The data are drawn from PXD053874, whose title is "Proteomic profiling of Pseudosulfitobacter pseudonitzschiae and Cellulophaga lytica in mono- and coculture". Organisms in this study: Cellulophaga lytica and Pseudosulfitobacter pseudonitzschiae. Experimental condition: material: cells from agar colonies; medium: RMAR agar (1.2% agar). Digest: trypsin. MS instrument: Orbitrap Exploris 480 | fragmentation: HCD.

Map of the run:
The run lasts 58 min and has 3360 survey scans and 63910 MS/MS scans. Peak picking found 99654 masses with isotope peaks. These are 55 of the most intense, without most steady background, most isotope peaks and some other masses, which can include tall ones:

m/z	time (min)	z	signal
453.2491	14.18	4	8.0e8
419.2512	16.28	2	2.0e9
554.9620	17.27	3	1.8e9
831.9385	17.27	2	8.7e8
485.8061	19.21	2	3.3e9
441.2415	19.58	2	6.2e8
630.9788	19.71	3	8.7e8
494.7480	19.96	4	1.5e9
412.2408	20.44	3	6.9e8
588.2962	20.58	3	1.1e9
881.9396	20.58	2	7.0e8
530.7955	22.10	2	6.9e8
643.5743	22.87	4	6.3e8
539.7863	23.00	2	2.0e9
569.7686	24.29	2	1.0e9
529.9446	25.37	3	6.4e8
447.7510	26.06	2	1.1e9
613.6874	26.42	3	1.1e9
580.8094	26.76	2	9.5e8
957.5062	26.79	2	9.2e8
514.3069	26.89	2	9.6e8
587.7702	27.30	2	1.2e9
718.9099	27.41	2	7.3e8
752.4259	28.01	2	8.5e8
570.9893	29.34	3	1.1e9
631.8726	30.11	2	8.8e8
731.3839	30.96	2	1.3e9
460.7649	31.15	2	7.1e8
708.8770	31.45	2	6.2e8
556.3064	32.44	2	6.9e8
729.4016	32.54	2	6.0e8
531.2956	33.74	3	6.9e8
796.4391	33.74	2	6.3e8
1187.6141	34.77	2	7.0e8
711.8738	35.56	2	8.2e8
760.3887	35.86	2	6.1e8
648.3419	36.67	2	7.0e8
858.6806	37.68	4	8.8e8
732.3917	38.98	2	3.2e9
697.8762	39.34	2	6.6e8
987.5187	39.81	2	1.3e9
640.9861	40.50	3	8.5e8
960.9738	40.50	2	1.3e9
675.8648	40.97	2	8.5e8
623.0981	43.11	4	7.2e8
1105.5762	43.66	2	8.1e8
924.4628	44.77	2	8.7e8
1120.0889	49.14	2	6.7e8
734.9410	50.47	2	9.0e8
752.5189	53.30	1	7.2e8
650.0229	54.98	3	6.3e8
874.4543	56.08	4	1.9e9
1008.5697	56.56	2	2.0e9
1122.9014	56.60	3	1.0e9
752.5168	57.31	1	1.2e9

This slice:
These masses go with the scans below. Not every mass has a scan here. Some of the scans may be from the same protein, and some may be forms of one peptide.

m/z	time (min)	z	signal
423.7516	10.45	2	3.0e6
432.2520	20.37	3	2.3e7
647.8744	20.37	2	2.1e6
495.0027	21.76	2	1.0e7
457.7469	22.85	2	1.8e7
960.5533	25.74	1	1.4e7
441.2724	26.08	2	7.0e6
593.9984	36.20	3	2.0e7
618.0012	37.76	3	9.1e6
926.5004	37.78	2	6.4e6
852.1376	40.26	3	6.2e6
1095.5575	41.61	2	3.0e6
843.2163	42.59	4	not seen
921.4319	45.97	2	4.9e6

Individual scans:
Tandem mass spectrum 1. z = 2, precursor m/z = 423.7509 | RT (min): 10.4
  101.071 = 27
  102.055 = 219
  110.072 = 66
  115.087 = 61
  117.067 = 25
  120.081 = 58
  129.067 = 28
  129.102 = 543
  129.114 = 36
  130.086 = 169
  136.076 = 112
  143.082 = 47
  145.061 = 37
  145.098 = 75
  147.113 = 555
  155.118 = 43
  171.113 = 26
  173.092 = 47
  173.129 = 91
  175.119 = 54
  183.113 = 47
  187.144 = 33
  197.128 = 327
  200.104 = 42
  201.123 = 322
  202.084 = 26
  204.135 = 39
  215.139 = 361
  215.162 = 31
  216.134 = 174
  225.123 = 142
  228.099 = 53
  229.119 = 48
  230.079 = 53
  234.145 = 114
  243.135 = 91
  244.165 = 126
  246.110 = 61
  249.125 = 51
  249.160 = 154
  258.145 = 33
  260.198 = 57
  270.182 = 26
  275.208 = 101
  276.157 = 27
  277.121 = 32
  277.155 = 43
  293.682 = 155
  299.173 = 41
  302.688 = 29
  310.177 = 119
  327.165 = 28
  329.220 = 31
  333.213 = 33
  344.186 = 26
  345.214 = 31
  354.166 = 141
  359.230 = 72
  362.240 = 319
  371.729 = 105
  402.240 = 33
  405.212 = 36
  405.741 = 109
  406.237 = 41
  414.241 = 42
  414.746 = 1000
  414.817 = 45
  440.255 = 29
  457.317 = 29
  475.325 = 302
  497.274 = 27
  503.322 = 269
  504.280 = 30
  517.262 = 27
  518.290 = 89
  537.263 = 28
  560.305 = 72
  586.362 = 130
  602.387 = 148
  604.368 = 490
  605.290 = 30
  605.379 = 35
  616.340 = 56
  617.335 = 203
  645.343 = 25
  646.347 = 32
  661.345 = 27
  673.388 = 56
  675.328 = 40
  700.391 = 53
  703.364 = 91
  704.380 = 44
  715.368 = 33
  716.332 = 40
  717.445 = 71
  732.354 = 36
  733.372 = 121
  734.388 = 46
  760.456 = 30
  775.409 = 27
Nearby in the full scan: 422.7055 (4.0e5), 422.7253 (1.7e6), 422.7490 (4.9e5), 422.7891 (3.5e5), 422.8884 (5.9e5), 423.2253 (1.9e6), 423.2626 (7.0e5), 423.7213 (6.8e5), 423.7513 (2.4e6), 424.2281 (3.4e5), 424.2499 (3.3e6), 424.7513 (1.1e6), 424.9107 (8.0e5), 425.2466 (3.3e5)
Proposed peptide: ELELSKK
Posterior probability: 95%
Source protein: GntR family transcriptional regulator (Celly_2688, F0RAE2)
Peak assignments:
- y1, 147.11
- y2, 275.21
- y3, 362.24
- y4, 475.33
- y5, 604.37
- y5 2+, 302.69
- y6, 717.45
- y6 2+, 359.23
- b2, 243.14
- b6, 700.39
- y1-H2O, 129.10
- y1-NH3, 130.09
- y3-NH3, 345.21
- y4-H2O, 457.32
- y5-H2O, 586.36
- y5-H2O 2+, 293.68
- b2-H2O, 225.12
- b3-H2O, 354.17
- a1, 102.06
- a2, 215.14
- a3, 344.19
- prec-H2O 2+, 414.75
- internal LS-CO, 173.13
- internal LS-H2O, 183.11
- internal LS, 201.12
- internal SK, 216.13
- internal LSK, 329.22
Further peaks fit a co-eluting peptide: SGTVGIVSK (2+, m/z 424.25): b2 145.06, y2 234.15, b3 246.11, y3 333.21, y5 503.32, y6 602.39, y8 760.46

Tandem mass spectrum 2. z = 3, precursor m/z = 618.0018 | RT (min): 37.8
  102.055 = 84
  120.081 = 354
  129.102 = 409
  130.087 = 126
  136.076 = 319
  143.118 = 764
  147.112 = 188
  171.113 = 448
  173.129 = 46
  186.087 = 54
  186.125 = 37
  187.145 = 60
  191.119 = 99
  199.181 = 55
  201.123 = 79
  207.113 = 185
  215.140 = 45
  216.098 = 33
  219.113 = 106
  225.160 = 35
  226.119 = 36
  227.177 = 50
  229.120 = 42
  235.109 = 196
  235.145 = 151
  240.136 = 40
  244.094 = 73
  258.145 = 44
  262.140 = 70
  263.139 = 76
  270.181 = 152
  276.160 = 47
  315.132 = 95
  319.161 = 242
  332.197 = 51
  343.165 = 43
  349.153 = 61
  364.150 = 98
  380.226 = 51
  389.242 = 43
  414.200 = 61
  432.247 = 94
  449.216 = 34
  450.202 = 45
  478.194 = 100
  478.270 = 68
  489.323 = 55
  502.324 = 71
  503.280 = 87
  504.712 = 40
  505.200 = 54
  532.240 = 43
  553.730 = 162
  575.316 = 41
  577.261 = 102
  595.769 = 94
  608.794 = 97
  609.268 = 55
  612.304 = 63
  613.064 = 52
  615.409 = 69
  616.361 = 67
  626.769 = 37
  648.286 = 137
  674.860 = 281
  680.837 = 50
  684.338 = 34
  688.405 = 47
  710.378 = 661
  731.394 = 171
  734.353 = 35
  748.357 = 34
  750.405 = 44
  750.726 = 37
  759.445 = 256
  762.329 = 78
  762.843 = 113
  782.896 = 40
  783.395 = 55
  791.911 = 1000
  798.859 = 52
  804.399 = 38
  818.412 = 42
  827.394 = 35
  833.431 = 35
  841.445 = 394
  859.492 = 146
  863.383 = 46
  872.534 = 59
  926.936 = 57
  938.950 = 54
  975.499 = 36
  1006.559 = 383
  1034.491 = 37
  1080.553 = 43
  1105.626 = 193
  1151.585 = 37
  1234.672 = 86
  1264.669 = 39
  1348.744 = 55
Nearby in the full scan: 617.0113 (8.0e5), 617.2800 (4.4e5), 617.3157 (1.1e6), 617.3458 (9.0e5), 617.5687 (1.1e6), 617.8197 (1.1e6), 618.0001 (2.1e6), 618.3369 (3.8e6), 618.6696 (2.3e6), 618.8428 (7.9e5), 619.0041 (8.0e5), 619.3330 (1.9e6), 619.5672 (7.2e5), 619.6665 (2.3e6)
Proposed peptide: GLVYANEVFKDIAIGDK
Posterior probability: 99%
Source protein: GntR family transcriptional regulator (Celly_2688, F0RAE2)
Peak assignments:
- y1, 147.11
- y2, 262.14
- y3, 319.16
- y4, 432.25
- y5, 503.28
- y6, 616.36
- y7, 731.39
- y8, 859.49
- y9, 1006.56
- y10, 1105.63
- y11, 1234.67
- y12 2+, 674.86
- y13 2+, 710.38
- y14 2+, 791.91
- y15 2+, 841.45
- b2, 171.11
- b3, 270.18
- y1-H2O, 129.10
- y1-NH3, 130.09
- y14-NH3 2+, 783.40
- b9-H2O, 975.50
- a2, 143.12
- internal AN, 186.09
- internal EV-CO, 201.12
- internal YA-CO, 207.11
- internal NE-CO, 216.10
- internal EV, 229.12
- internal YA, 235.11
- internal VY-CO, 235.15
- internal NE, 244.09
- internal VY, 263.14
- internal ANE, 315.13
- internal YAN, 349.15
- internal ANEV, 414.20
- internal YANE, 478.19
- immonium E, 102.06
- immonium F, 120.08
- immonium Y, 136.08

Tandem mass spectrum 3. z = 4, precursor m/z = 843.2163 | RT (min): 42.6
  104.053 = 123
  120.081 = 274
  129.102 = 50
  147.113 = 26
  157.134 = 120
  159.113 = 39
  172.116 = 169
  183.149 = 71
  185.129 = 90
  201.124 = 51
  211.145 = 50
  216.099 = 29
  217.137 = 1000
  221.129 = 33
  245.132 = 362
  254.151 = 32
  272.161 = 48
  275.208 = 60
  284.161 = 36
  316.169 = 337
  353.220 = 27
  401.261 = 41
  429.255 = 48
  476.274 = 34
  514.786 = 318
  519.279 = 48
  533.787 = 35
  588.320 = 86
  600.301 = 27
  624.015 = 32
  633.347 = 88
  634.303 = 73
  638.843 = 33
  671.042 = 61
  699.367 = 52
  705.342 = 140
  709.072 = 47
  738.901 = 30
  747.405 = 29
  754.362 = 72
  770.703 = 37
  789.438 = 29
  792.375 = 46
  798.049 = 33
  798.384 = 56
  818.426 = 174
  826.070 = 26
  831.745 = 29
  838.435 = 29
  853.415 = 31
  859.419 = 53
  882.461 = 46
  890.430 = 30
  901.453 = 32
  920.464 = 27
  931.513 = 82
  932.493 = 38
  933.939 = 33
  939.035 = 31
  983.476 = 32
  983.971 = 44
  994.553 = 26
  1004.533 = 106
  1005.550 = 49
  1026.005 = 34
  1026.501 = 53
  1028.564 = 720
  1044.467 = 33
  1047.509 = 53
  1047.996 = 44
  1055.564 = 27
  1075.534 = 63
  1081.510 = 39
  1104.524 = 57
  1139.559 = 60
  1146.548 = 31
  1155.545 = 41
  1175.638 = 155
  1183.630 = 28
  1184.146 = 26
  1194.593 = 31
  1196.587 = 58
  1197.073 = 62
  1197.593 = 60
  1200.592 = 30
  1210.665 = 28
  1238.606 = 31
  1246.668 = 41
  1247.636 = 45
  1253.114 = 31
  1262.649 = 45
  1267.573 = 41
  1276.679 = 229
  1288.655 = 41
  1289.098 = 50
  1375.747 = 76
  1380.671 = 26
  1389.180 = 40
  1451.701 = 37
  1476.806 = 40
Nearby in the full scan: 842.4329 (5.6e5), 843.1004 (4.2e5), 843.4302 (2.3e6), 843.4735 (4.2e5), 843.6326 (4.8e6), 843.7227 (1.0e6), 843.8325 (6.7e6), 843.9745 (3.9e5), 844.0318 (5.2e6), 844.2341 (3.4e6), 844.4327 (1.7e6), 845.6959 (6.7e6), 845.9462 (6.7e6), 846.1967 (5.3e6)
Proposed peptide: NIRPDNKIDVSLQPLGHLILEPVANAIYEK
Posterior probability: 90%
Source protein: GntR family transcriptional regulator (Celly_2688, F0RAE2)
Peak assignments:
- y1, 147.11
- y9, 1004.53
- y11, 1246.67
- y17 2+, 939.04
- b8 2+, 476.27
- b9 2+, 533.79
- b13 2+, 747.41
- b17 3+, 633.35
- b18 3+, 671.04
- b21 3+, 789.44
- y1-H2O, 129.10
- y18-NH3 2+, 994.55
- b13-NH3 2+, 738.90
Further peaks fit a co-eluting peptide: MIALSVDGAASHNEWIKDINEVQNTTVTFPIIADEDKK (5+, m/z 843.43): b2 245.13, y2 275.21, b3 316.17, b4 429.26, y4 519.28, y5 634.30, y6 705.34, y7 818.43, y8 931.51, y9 1028.56, y10 1175.64, y11 1276.68, y12 1375.75, y13 1476.81

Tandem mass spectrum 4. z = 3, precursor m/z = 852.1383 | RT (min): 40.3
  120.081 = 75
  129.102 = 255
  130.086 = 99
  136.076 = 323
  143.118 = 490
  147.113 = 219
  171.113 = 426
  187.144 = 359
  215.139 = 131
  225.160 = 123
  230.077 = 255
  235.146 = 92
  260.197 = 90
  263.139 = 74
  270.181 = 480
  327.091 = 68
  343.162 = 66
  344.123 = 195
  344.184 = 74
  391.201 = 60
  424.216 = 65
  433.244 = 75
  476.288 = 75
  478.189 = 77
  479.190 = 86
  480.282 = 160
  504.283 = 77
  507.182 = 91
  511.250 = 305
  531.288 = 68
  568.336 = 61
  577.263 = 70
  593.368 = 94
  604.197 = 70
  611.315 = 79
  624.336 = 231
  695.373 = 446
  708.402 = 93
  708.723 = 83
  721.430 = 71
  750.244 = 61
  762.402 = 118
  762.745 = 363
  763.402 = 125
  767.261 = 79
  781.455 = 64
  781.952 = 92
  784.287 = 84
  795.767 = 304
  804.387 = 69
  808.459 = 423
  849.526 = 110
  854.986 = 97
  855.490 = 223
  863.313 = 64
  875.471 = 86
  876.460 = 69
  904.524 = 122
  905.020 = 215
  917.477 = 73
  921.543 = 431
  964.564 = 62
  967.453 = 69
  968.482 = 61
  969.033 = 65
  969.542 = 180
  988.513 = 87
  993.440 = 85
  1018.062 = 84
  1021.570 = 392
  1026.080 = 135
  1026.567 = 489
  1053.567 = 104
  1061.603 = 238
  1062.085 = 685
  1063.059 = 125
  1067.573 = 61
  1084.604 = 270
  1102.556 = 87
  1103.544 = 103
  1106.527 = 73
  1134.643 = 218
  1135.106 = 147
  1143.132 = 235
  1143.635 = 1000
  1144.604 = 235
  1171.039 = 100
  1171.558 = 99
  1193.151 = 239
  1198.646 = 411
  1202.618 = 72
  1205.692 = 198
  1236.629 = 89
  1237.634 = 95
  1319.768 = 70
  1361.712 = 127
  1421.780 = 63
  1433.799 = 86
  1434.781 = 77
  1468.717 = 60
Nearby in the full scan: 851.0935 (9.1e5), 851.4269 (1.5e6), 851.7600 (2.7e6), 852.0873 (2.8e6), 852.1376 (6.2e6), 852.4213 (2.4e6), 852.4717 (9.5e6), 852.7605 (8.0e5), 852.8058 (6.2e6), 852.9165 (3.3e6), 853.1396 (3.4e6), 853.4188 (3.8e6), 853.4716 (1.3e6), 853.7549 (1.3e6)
Compared with scan 2, this peptide measures about 702.41 Da heavier. Shared peaks include scan 2's b2, b3 and y1. Shifted by that mass: that scan's y2 to 964.56 (y8 here), y3 to 1021.57 (y9 here), y4 to 1134.64 (y10 here), y5 to 1205.69 (y11 here), y7 to 1433.80 (y13 here).
Proposed peptide: GLVYANEVFKDIAIGDKQIGYIK
Posterior probability: 99%
Source protein: GntR family transcriptional regulator (Celly_2688, F0RAE2)
Peak assignments:
- y1, 147.11
- y2, 260.20
- y4, 480.28
- y5, 593.37
- y6, 721.43
- y7, 849.53
- y8, 964.56
- y9, 1021.57
- y10, 1134.64
- y11, 1205.69
- y13, 1433.80
- y14 2+, 781.46
- y15 2+, 854.99
- y16 2+, 904.52
- y17 2+, 969.03
- y18 2+, 1026.08
- y20 2+, 1143.13
- b2, 171.11
- b3, 270.18
- b4, 433.24
- b5, 504.28
- b11, 1236.63
- y1-H2O, 129.10
- y1-NH3, 130.09
- y13-H2O 2+, 708.40
- a2, 143.12
- a5, 476.29
- internal NEV, 343.16
- internal FKD, 391.20
- immonium F, 120.08
- immonium Y, 136.08
- y14 2+ isotope, 781.95
- y16 2+ isotope, 905.02
- b11 isotope, 1237.63

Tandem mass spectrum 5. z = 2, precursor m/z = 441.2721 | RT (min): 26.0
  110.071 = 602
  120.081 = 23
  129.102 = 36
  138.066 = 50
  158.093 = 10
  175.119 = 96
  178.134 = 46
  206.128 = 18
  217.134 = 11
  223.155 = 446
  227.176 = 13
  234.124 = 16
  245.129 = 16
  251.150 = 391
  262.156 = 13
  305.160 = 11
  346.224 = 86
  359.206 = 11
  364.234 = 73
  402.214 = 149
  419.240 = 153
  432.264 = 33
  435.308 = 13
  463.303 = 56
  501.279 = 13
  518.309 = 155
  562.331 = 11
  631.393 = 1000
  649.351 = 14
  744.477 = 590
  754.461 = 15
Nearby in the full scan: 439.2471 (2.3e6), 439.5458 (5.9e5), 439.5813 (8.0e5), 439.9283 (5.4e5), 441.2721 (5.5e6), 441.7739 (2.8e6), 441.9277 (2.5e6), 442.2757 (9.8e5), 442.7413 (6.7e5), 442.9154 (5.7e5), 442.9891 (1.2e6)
Proposed peptide: HLLVPFR
Posterior probability: 99%
Source protein: GntR family transcriptional regulator (Celly_2688, F0RAE2)
Peak assignments:
- y1, 175.12
- y3, 419.24
- y4, 518.31
- y5, 631.39
- y6, 744.48
- b2, 251.15
- b3, 364.23
- b4, 463.30
- y1-NH3, 158.09
- y2-NH3, 305.16
- y3-NH3, 402.21
- y4-NH3, 501.28
- b3-H2O, 346.22
- a2, 223.16
- a4, 435.31
- prec-H2O 2+, 432.26
- internal PF-CO, 217.13
- internal LL, 227.18
- internal PF, 245.13
- immonium H, 110.07
- immonium F, 120.08

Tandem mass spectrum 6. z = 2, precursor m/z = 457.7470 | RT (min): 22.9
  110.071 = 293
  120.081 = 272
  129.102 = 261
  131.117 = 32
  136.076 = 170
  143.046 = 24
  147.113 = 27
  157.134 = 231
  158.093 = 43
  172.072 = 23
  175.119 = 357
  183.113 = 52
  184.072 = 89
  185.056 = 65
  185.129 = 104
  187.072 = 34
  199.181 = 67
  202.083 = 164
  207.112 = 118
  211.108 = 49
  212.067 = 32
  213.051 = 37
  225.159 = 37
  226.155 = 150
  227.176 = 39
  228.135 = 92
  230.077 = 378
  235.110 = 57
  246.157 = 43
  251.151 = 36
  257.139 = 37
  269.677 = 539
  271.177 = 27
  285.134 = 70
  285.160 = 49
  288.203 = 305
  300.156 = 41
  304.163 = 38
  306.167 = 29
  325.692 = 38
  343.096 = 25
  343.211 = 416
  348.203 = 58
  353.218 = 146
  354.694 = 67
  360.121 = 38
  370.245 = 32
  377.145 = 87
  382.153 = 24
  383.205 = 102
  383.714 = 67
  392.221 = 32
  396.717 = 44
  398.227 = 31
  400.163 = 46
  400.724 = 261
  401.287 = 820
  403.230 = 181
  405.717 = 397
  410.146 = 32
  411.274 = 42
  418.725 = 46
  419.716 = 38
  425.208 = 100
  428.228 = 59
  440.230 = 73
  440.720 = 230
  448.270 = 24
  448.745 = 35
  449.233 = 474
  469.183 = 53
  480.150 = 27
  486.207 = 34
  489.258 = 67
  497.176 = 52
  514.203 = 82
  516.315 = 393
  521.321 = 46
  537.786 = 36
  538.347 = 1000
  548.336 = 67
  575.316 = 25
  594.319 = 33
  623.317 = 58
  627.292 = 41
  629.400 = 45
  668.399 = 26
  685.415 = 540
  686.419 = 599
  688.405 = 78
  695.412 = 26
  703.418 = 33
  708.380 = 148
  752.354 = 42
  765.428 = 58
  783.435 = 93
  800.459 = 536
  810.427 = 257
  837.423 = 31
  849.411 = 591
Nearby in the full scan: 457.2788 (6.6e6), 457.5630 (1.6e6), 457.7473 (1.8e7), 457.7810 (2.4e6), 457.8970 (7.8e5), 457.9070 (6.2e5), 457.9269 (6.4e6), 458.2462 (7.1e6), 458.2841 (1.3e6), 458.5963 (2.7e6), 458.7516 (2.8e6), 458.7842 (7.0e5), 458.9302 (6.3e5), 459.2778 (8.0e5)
Proposed peptide: NDFHLLR
Posterior probability: 99%
Source protein: GntR family transcriptional regulator (Celly_2688, F0RAE2)
Peak assignments:
- y1, 175.12
- y2, 288.20
- y3, 401.29
- y4, 538.35
- y4 2+, 269.68
- y5, 685.42
- y5 2+, 343.21
- y6 2+, 400.72
- b2, 230.08
- b3, 377.15
- b4, 514.20
- b5, 627.29
- y1-NH3, 158.09
- y2-NH3, 271.18
- y4-NH3, 521.32
- b2-H2O, 212.07
- b2-NH3, 213.05
- b3-NH3, 360.12
- b4-NH3, 497.18
- a2, 202.08
- a4, 486.21
- prec-H2O 2+, 448.75
- prec-NH3 2+, 449.23
- internal LL-CO, 199.18
- internal LL, 227.18
- internal HL, 251.15
- internal FH-CO, 257.14
- internal FH, 285.13
- internal DFH, 400.16
- immonium H, 110.07
- immonium F, 120.08
Further peaks fit a co-eluting peptide: INGLIVER (2+, m/z 457.28): b2 228.14, y2 304.16, y3 403.23, y4 516.32, y5 629.40, y6 686.42, y7 800.46

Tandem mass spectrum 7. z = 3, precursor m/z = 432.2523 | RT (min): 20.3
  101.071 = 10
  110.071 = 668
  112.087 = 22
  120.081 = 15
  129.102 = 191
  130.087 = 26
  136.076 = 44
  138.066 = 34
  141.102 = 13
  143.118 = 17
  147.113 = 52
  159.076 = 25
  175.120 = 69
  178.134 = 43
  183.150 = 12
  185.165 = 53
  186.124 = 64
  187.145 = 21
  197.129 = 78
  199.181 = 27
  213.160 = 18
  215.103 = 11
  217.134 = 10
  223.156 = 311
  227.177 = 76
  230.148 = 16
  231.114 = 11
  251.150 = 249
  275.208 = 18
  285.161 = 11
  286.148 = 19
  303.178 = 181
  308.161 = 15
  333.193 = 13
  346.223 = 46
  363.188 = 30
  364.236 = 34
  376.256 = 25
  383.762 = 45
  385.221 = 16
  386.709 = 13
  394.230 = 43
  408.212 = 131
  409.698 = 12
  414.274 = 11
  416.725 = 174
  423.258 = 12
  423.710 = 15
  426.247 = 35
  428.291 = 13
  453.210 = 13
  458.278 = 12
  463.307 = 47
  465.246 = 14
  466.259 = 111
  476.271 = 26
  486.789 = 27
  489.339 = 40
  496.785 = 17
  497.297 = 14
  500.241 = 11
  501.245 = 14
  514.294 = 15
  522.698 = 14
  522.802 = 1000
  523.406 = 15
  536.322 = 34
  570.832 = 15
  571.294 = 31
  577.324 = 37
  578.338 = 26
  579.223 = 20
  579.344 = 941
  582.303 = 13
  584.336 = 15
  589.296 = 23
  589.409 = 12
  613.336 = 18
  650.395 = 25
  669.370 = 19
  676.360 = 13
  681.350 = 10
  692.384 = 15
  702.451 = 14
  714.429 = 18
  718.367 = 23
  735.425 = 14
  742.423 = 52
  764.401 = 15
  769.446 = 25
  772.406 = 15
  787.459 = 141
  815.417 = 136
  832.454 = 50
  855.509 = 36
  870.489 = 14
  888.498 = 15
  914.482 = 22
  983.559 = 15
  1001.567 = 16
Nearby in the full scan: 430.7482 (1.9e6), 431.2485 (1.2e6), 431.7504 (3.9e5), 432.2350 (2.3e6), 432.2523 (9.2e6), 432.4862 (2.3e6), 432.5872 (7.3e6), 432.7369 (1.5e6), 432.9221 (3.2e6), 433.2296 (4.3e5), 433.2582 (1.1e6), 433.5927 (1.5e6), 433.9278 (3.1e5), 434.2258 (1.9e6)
Relative to scan 5, this peptide measures about 413.21 Da heavier. Recurring here: that scan's b2, b3, b4 and y1. Moved by the same mass: that scan's y3 to 832.45 (y6 here).
Proposed peptide: HLLVPFREQR
Posterior probability: 99%
Source protein: GntR family transcriptional regulator (Celly_2688, F0RAE2)
Peak assignments:
- y1, 175.12
- y2, 303.18
- y6, 832.45
- y6 2+, 416.73
- y7 2+, 466.26
- y8 2+, 522.80
- y9 2+, 579.34
- b2, 251.15
- b3, 364.24
- b4, 463.31
- b8 2+, 496.79
- y2-NH3, 286.15
- y4-NH3, 571.29
- y5-NH3, 718.37
- y6-NH3, 815.42
- y6-NH3 2+, 408.21
- y7-NH3, 914.48
- y8-NH3 2+, 514.29
- y9-NH3 2+, 570.83
- b3-H2O, 346.22
- b7-H2O 2+, 423.26
- a2, 223.16
- prec-H2O 3+, 426.25
- internal LV-CO, 185.17
- internal VP, 197.13
- internal LL-CO, 199.18
- internal LV, 213.16
- internal LL, 227.18
- immonium Q, 101.07
- immonium H, 110.07
- immonium R-NH3, 112.09
- immonium F, 120.08

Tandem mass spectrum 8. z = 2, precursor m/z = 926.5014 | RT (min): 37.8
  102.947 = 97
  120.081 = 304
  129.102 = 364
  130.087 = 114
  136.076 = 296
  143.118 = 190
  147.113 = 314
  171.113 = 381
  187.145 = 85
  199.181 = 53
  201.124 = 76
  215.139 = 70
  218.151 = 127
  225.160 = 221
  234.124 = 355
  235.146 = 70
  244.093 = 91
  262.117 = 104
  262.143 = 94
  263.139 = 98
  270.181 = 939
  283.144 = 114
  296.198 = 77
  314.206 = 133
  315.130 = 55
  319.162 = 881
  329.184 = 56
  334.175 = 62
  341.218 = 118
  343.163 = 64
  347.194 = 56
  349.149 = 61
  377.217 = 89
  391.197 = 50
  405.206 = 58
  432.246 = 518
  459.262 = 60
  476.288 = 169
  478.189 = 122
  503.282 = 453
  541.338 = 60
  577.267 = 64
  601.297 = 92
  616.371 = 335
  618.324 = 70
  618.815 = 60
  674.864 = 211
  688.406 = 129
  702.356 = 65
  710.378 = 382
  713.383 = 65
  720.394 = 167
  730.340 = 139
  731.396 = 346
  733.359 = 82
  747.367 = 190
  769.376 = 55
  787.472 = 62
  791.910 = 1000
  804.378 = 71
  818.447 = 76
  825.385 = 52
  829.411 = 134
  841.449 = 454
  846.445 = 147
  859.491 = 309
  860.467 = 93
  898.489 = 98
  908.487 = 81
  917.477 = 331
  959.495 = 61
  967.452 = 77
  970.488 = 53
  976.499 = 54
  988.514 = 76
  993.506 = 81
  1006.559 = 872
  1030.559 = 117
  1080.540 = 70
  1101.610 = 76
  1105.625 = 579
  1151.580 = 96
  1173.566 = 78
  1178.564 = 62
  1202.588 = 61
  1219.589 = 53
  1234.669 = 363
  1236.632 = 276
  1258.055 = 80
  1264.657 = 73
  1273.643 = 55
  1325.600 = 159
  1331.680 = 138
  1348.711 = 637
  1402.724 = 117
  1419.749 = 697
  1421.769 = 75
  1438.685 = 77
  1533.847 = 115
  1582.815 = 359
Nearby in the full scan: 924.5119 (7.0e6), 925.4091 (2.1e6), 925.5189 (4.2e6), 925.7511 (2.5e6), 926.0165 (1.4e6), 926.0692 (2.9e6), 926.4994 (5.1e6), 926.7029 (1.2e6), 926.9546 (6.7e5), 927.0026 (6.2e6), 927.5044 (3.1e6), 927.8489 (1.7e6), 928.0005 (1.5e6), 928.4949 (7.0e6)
Same neutral mass as scan 2, in a different charge state and at about the same time. The peaks in common include scan 2's y8, y9, y10, y11, y12 2+, y13 2+, y14 2+ and y15 2+.
Proposed peptide: GLVYANEVFKDIAIGDK
Posterior probability: 99%
Source protein: GntR family transcriptional regulator (Celly_2688, F0RAE2)
Peak assignments:
- y1, 147.11
- y2, 262.14
- y3, 319.16
- y4, 432.25
- y5, 503.28
- y6, 616.37
- y7, 731.40
- y8, 859.49
- y9, 1006.56
- y10, 1105.63
- y11, 1234.67
- y12, 1348.71
- y12 2+, 674.86
- y13, 1419.75
- y13 2+, 710.38
- y14, 1582.82
- y14 2+, 791.91
- y15 2+, 841.45
- b2, 171.11
- b3, 270.18
- b6, 618.32
- b7, 747.37
- b9, 993.51
- b11, 1236.63
- b11 2+, 618.82
- y1-H2O, 129.10
- y1-NH3, 130.09
- y7-H2O, 713.38
- b6-NH3, 601.30
- b7-NH3, 730.34
- b8-NH3, 829.41
- a2, 143.12
- internal VY-CO, 235.15
- internal NE, 244.09
- internal VY, 263.14
- internal ANE, 315.13
- internal VYA, 334.18
- internal NEV, 343.16
- internal YAN, 349.15
- internal FKD, 391.20
- immonium F, 120.08
- immonium Y, 136.08

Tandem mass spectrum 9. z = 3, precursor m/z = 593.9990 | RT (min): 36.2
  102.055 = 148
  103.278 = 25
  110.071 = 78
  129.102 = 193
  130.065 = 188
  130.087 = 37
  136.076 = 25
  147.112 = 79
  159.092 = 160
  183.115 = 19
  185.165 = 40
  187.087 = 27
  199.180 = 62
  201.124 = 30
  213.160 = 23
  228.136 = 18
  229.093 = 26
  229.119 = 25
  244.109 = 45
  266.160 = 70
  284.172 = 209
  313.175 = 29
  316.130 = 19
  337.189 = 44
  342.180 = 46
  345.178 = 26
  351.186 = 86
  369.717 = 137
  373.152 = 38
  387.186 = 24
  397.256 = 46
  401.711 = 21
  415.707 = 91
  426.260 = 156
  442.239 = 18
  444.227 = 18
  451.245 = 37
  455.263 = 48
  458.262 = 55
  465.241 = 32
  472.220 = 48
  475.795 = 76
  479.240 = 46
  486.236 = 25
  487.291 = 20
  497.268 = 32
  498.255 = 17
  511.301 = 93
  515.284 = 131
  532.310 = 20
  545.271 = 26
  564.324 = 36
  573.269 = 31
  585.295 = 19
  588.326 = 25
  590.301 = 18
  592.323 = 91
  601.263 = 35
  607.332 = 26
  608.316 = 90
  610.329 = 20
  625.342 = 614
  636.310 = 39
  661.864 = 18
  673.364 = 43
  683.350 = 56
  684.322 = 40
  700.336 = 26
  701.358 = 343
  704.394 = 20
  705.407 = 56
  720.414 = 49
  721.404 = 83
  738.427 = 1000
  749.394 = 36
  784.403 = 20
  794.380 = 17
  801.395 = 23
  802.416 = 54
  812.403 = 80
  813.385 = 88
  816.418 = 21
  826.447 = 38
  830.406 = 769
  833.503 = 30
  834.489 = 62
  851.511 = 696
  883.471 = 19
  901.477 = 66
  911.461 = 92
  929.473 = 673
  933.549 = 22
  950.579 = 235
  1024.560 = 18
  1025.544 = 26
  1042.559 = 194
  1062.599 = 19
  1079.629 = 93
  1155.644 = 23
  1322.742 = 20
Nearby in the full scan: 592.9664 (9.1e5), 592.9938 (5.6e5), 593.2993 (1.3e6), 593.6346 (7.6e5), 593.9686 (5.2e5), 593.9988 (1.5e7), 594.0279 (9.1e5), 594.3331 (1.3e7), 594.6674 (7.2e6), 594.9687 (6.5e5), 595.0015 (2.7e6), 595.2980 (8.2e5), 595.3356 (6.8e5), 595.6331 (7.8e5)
Proposed peptide: KTDLGWEVIINNLHK
Posterior probability: 99%
Source protein: GntR family transcriptional regulator (Celly_2688, F0RAE2)
Peak assignments:
- y1, 147.11
- y2, 284.17
- y3, 397.26
- y4, 511.30
- y5, 625.34
- y5 2+, 313.18
- y6, 738.43
- y6 2+, 369.72
- y7, 851.51
- y7 2+, 426.26
- y8, 950.58
- y8 2+, 475.80
- y9, 1079.63
- y11 2+, 661.86
- y14 2+, 826.45
- b3, 345.18
- b4, 458.26
- b5, 515.28
- b6, 701.36
- b6 2+, 351.19
- b7, 830.41
- b7 2+, 415.71
- b8, 929.47
- b8 2+, 465.24
- b9, 1042.56
- b10, 1155.64
- y1-H2O, 129.10
- y1-NH3, 130.09
- y2-H2O, 266.16
- y5-NH3, 608.32
- y6-NH3, 721.40
- y7-NH3, 834.49
- y8-NH3, 933.55
- y9-NH3, 1062.60
- b5-H2O, 497.27
- b5-NH3, 498.26
- b6-H2O, 683.35
- b6-H2O 2+, 342.18
- b7-H2O, 812.40
- b7-NH3, 813.39
- b8-H2O, 911.46
- a5, 487.29
- a6, 673.36
- a7, 802.42
- a8, 901.48
- prec-NH3 3+, 588.33
- internal VI-CO, 185.17
- internal DL-CO, 201.12
- internal VI, 213.16
- internal IN, 228.14
- internal NN, 229.09
- internal DL, 229.12
- internal GW, 244.11
- internal WE, 316.13
- internal GWE, 373.15
- internal TDLG, 387.19
- internal IINN, 455.26
- internal DLGW, 472.22
- internal NNLH, 479.24
- internal LGWE, 486.24
- immonium E, 102.06
- immonium H, 110.07
- immonium W, 159.09

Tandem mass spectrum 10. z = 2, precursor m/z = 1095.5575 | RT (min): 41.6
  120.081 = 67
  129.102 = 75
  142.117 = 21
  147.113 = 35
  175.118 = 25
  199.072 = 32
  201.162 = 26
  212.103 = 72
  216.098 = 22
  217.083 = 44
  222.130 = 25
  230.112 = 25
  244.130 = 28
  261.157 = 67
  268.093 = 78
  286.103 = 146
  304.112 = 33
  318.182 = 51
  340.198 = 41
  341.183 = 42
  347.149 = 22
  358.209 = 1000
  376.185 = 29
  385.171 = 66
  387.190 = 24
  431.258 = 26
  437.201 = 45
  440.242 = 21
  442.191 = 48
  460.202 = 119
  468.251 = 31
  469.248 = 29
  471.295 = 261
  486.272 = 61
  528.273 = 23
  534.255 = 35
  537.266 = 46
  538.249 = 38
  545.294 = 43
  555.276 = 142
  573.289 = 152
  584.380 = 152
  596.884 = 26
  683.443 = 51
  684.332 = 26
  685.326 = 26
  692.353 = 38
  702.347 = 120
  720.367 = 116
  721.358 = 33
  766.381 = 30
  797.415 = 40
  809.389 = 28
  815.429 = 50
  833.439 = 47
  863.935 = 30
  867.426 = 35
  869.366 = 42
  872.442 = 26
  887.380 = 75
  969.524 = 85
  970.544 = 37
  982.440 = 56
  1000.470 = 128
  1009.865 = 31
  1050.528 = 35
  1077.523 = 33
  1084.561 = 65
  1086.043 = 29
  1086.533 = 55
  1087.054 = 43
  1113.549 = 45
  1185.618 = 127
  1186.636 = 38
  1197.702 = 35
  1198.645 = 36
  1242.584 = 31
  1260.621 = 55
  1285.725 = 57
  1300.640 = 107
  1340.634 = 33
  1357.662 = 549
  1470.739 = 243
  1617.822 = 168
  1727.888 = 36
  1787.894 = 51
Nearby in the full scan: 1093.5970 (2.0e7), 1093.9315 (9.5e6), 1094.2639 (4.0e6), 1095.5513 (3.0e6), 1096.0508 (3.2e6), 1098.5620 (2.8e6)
Proposed peptide: DTSVGLFLGDTDGNDVLLPNK
Posterior probability: 99%
Source protein: GntR family transcriptional regulator (Celly_2688, F0RAE2)
Peak assignments:
- y1, 147.11
- y2, 261.16
- y3, 358.21
- y4, 471.30
- y5, 584.38
- y6, 683.44
- y9, 969.52
- y10, 1084.56
- y11, 1185.62
- y12, 1300.64
- y13, 1357.66
- y14, 1470.74
- y15, 1617.82
- y17, 1787.89
- b2, 217.08
- b3, 304.11
- b5, 460.20
- b6, 573.29
- b7, 720.37
- b8, 833.44
- y1-H2O, 129.10
- y2-NH3, 244.13
- y3-H2O, 340.20
- y3-NH3, 341.18
- y13-NH3, 1340.63
- b2-H2O, 199.07
- b3-H2O, 286.10
- b4-H2O, 385.17
- b5-H2O, 442.19
- b6-H2O, 555.28
- b7-H2O, 702.35
- b8-H2O, 815.43
- b9-H2O, 872.44
- a6, 545.29
- prec-H2O 2+, 1086.53
- prec-NH3 2+, 1087.05
- internal PN, 212.10
- internal GLF, 318.18
- internal LGDT, 387.19
- immonium F, 120.08

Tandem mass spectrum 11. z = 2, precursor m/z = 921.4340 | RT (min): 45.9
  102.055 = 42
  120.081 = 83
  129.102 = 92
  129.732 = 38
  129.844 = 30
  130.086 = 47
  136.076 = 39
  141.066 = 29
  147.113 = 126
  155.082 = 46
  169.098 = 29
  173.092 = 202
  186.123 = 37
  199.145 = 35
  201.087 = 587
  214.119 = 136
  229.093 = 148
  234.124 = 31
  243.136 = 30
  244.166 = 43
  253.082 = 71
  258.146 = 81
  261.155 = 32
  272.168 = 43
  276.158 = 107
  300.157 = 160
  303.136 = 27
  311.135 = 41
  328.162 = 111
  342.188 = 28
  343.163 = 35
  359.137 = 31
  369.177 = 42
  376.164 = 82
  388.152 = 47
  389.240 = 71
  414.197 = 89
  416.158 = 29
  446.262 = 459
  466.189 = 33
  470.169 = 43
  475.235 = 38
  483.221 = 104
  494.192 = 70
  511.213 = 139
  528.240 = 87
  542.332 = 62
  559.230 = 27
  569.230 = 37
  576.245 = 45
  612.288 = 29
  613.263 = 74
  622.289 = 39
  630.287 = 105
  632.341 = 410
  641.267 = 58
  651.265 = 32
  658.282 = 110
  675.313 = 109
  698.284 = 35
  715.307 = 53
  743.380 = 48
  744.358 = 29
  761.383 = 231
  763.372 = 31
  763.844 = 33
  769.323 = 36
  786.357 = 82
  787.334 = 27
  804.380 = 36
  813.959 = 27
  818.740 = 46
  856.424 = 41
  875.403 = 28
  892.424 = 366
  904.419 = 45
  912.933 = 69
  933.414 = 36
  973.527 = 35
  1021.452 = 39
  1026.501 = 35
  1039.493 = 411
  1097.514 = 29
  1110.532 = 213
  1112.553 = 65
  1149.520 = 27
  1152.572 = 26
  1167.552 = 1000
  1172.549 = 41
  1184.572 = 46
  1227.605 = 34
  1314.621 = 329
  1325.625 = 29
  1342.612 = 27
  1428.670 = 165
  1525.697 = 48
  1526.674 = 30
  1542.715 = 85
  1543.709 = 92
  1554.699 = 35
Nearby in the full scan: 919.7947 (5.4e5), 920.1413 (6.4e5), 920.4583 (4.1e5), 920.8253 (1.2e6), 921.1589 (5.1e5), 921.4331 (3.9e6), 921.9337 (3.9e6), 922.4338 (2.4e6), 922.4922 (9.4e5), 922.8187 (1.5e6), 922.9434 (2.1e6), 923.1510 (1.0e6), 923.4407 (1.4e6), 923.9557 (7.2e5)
Proposed peptide: AEVNNFGAFMEWGLEK
Posterior probability: 99%
Source protein: GntR family transcriptional regulator (Celly_2688, F0RAE2)
Peak assignments:
- y1, 147.11
- y2, 276.16
- y3, 389.24
- y4, 446.26
- y5, 632.34
- y6, 761.38
- y7, 892.42
- y8, 1039.49
- y9, 1110.53
- y10, 1167.55
- y11, 1314.62
- y12, 1428.67
- y13, 1542.72
- b2, 201.09
- b3, 300.16
- b4, 414.20
- b5, 528.24
- b6, 675.31
- y1-H2O, 129.10
- y1-NH3, 130.09
- y2-H2O, 258.15
- y6-H2O, 743.38
- y6-NH3, 744.36
- y7-NH3, 875.40
- b5-NH3, 511.21
- b6-NH3, 658.28
- b7-NH3, 715.31
- b9-NH3, 933.41
- a2, 173.09
- internal VN-CO, 186.12
- internal VN, 214.12
- internal NN, 229.09
- internal LE, 243.14
- internal VNN, 328.16
- internal EVN, 343.16
- internal NNF, 376.16
- immonium E, 102.06
- immonium F, 120.08
- y13 isotope, 1543.71

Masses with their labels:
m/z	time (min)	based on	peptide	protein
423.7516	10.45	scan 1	ELELSKK	GntR family transcriptional regulator (F0RAE2)
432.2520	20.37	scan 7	HLLVPFREQR	GntR family transcriptional regulator (F0RAE2)
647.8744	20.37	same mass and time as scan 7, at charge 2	HLLVPFREQR	GntR family transcriptional regulator (F0RAE2)
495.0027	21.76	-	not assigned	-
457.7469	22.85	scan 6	NDFHLLR	GntR family transcriptional regulator (F0RAE2)
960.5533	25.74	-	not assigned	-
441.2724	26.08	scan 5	HLLVPFR	GntR family transcriptional regulator (F0RAE2)
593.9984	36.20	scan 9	KTDLGWEVIINNLHK	GntR family transcriptional regulator (F0RAE2)
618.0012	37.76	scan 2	GLVYANEVFKDIAIGDK	GntR family transcriptional regulator (F0RAE2)
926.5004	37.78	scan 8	GLVYANEVFKDIAIGDK	GntR family transcriptional regulator (F0RAE2)
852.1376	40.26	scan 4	GLVYANEVFKDIAIGDKQIGYIK	GntR family transcriptional regulator (F0RAE2)
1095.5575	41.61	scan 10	DTSVGLFLGDTDGNDVLLPNK	GntR family transcriptional regulator (F0RAE2)
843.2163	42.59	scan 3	NIRPDNKIDVSLQPLGHLILEPVANAIYEK	GntR family transcriptional regulator (F0RAE2)
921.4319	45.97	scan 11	AEVNNFGAFMEWGLEK	GntR family transcriptional regulator (F0RAE2)

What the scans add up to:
- Scans 1, 2, 3, 4, 5, 6, 7, 8, 9, 10 and 11: 10 peptides of GntR family transcriptional regulator (Celly_2688, F0RAE2). These scans cover residues 14-34, 70-76, 78-103, 155-222 and 244-250 of its 275 residues.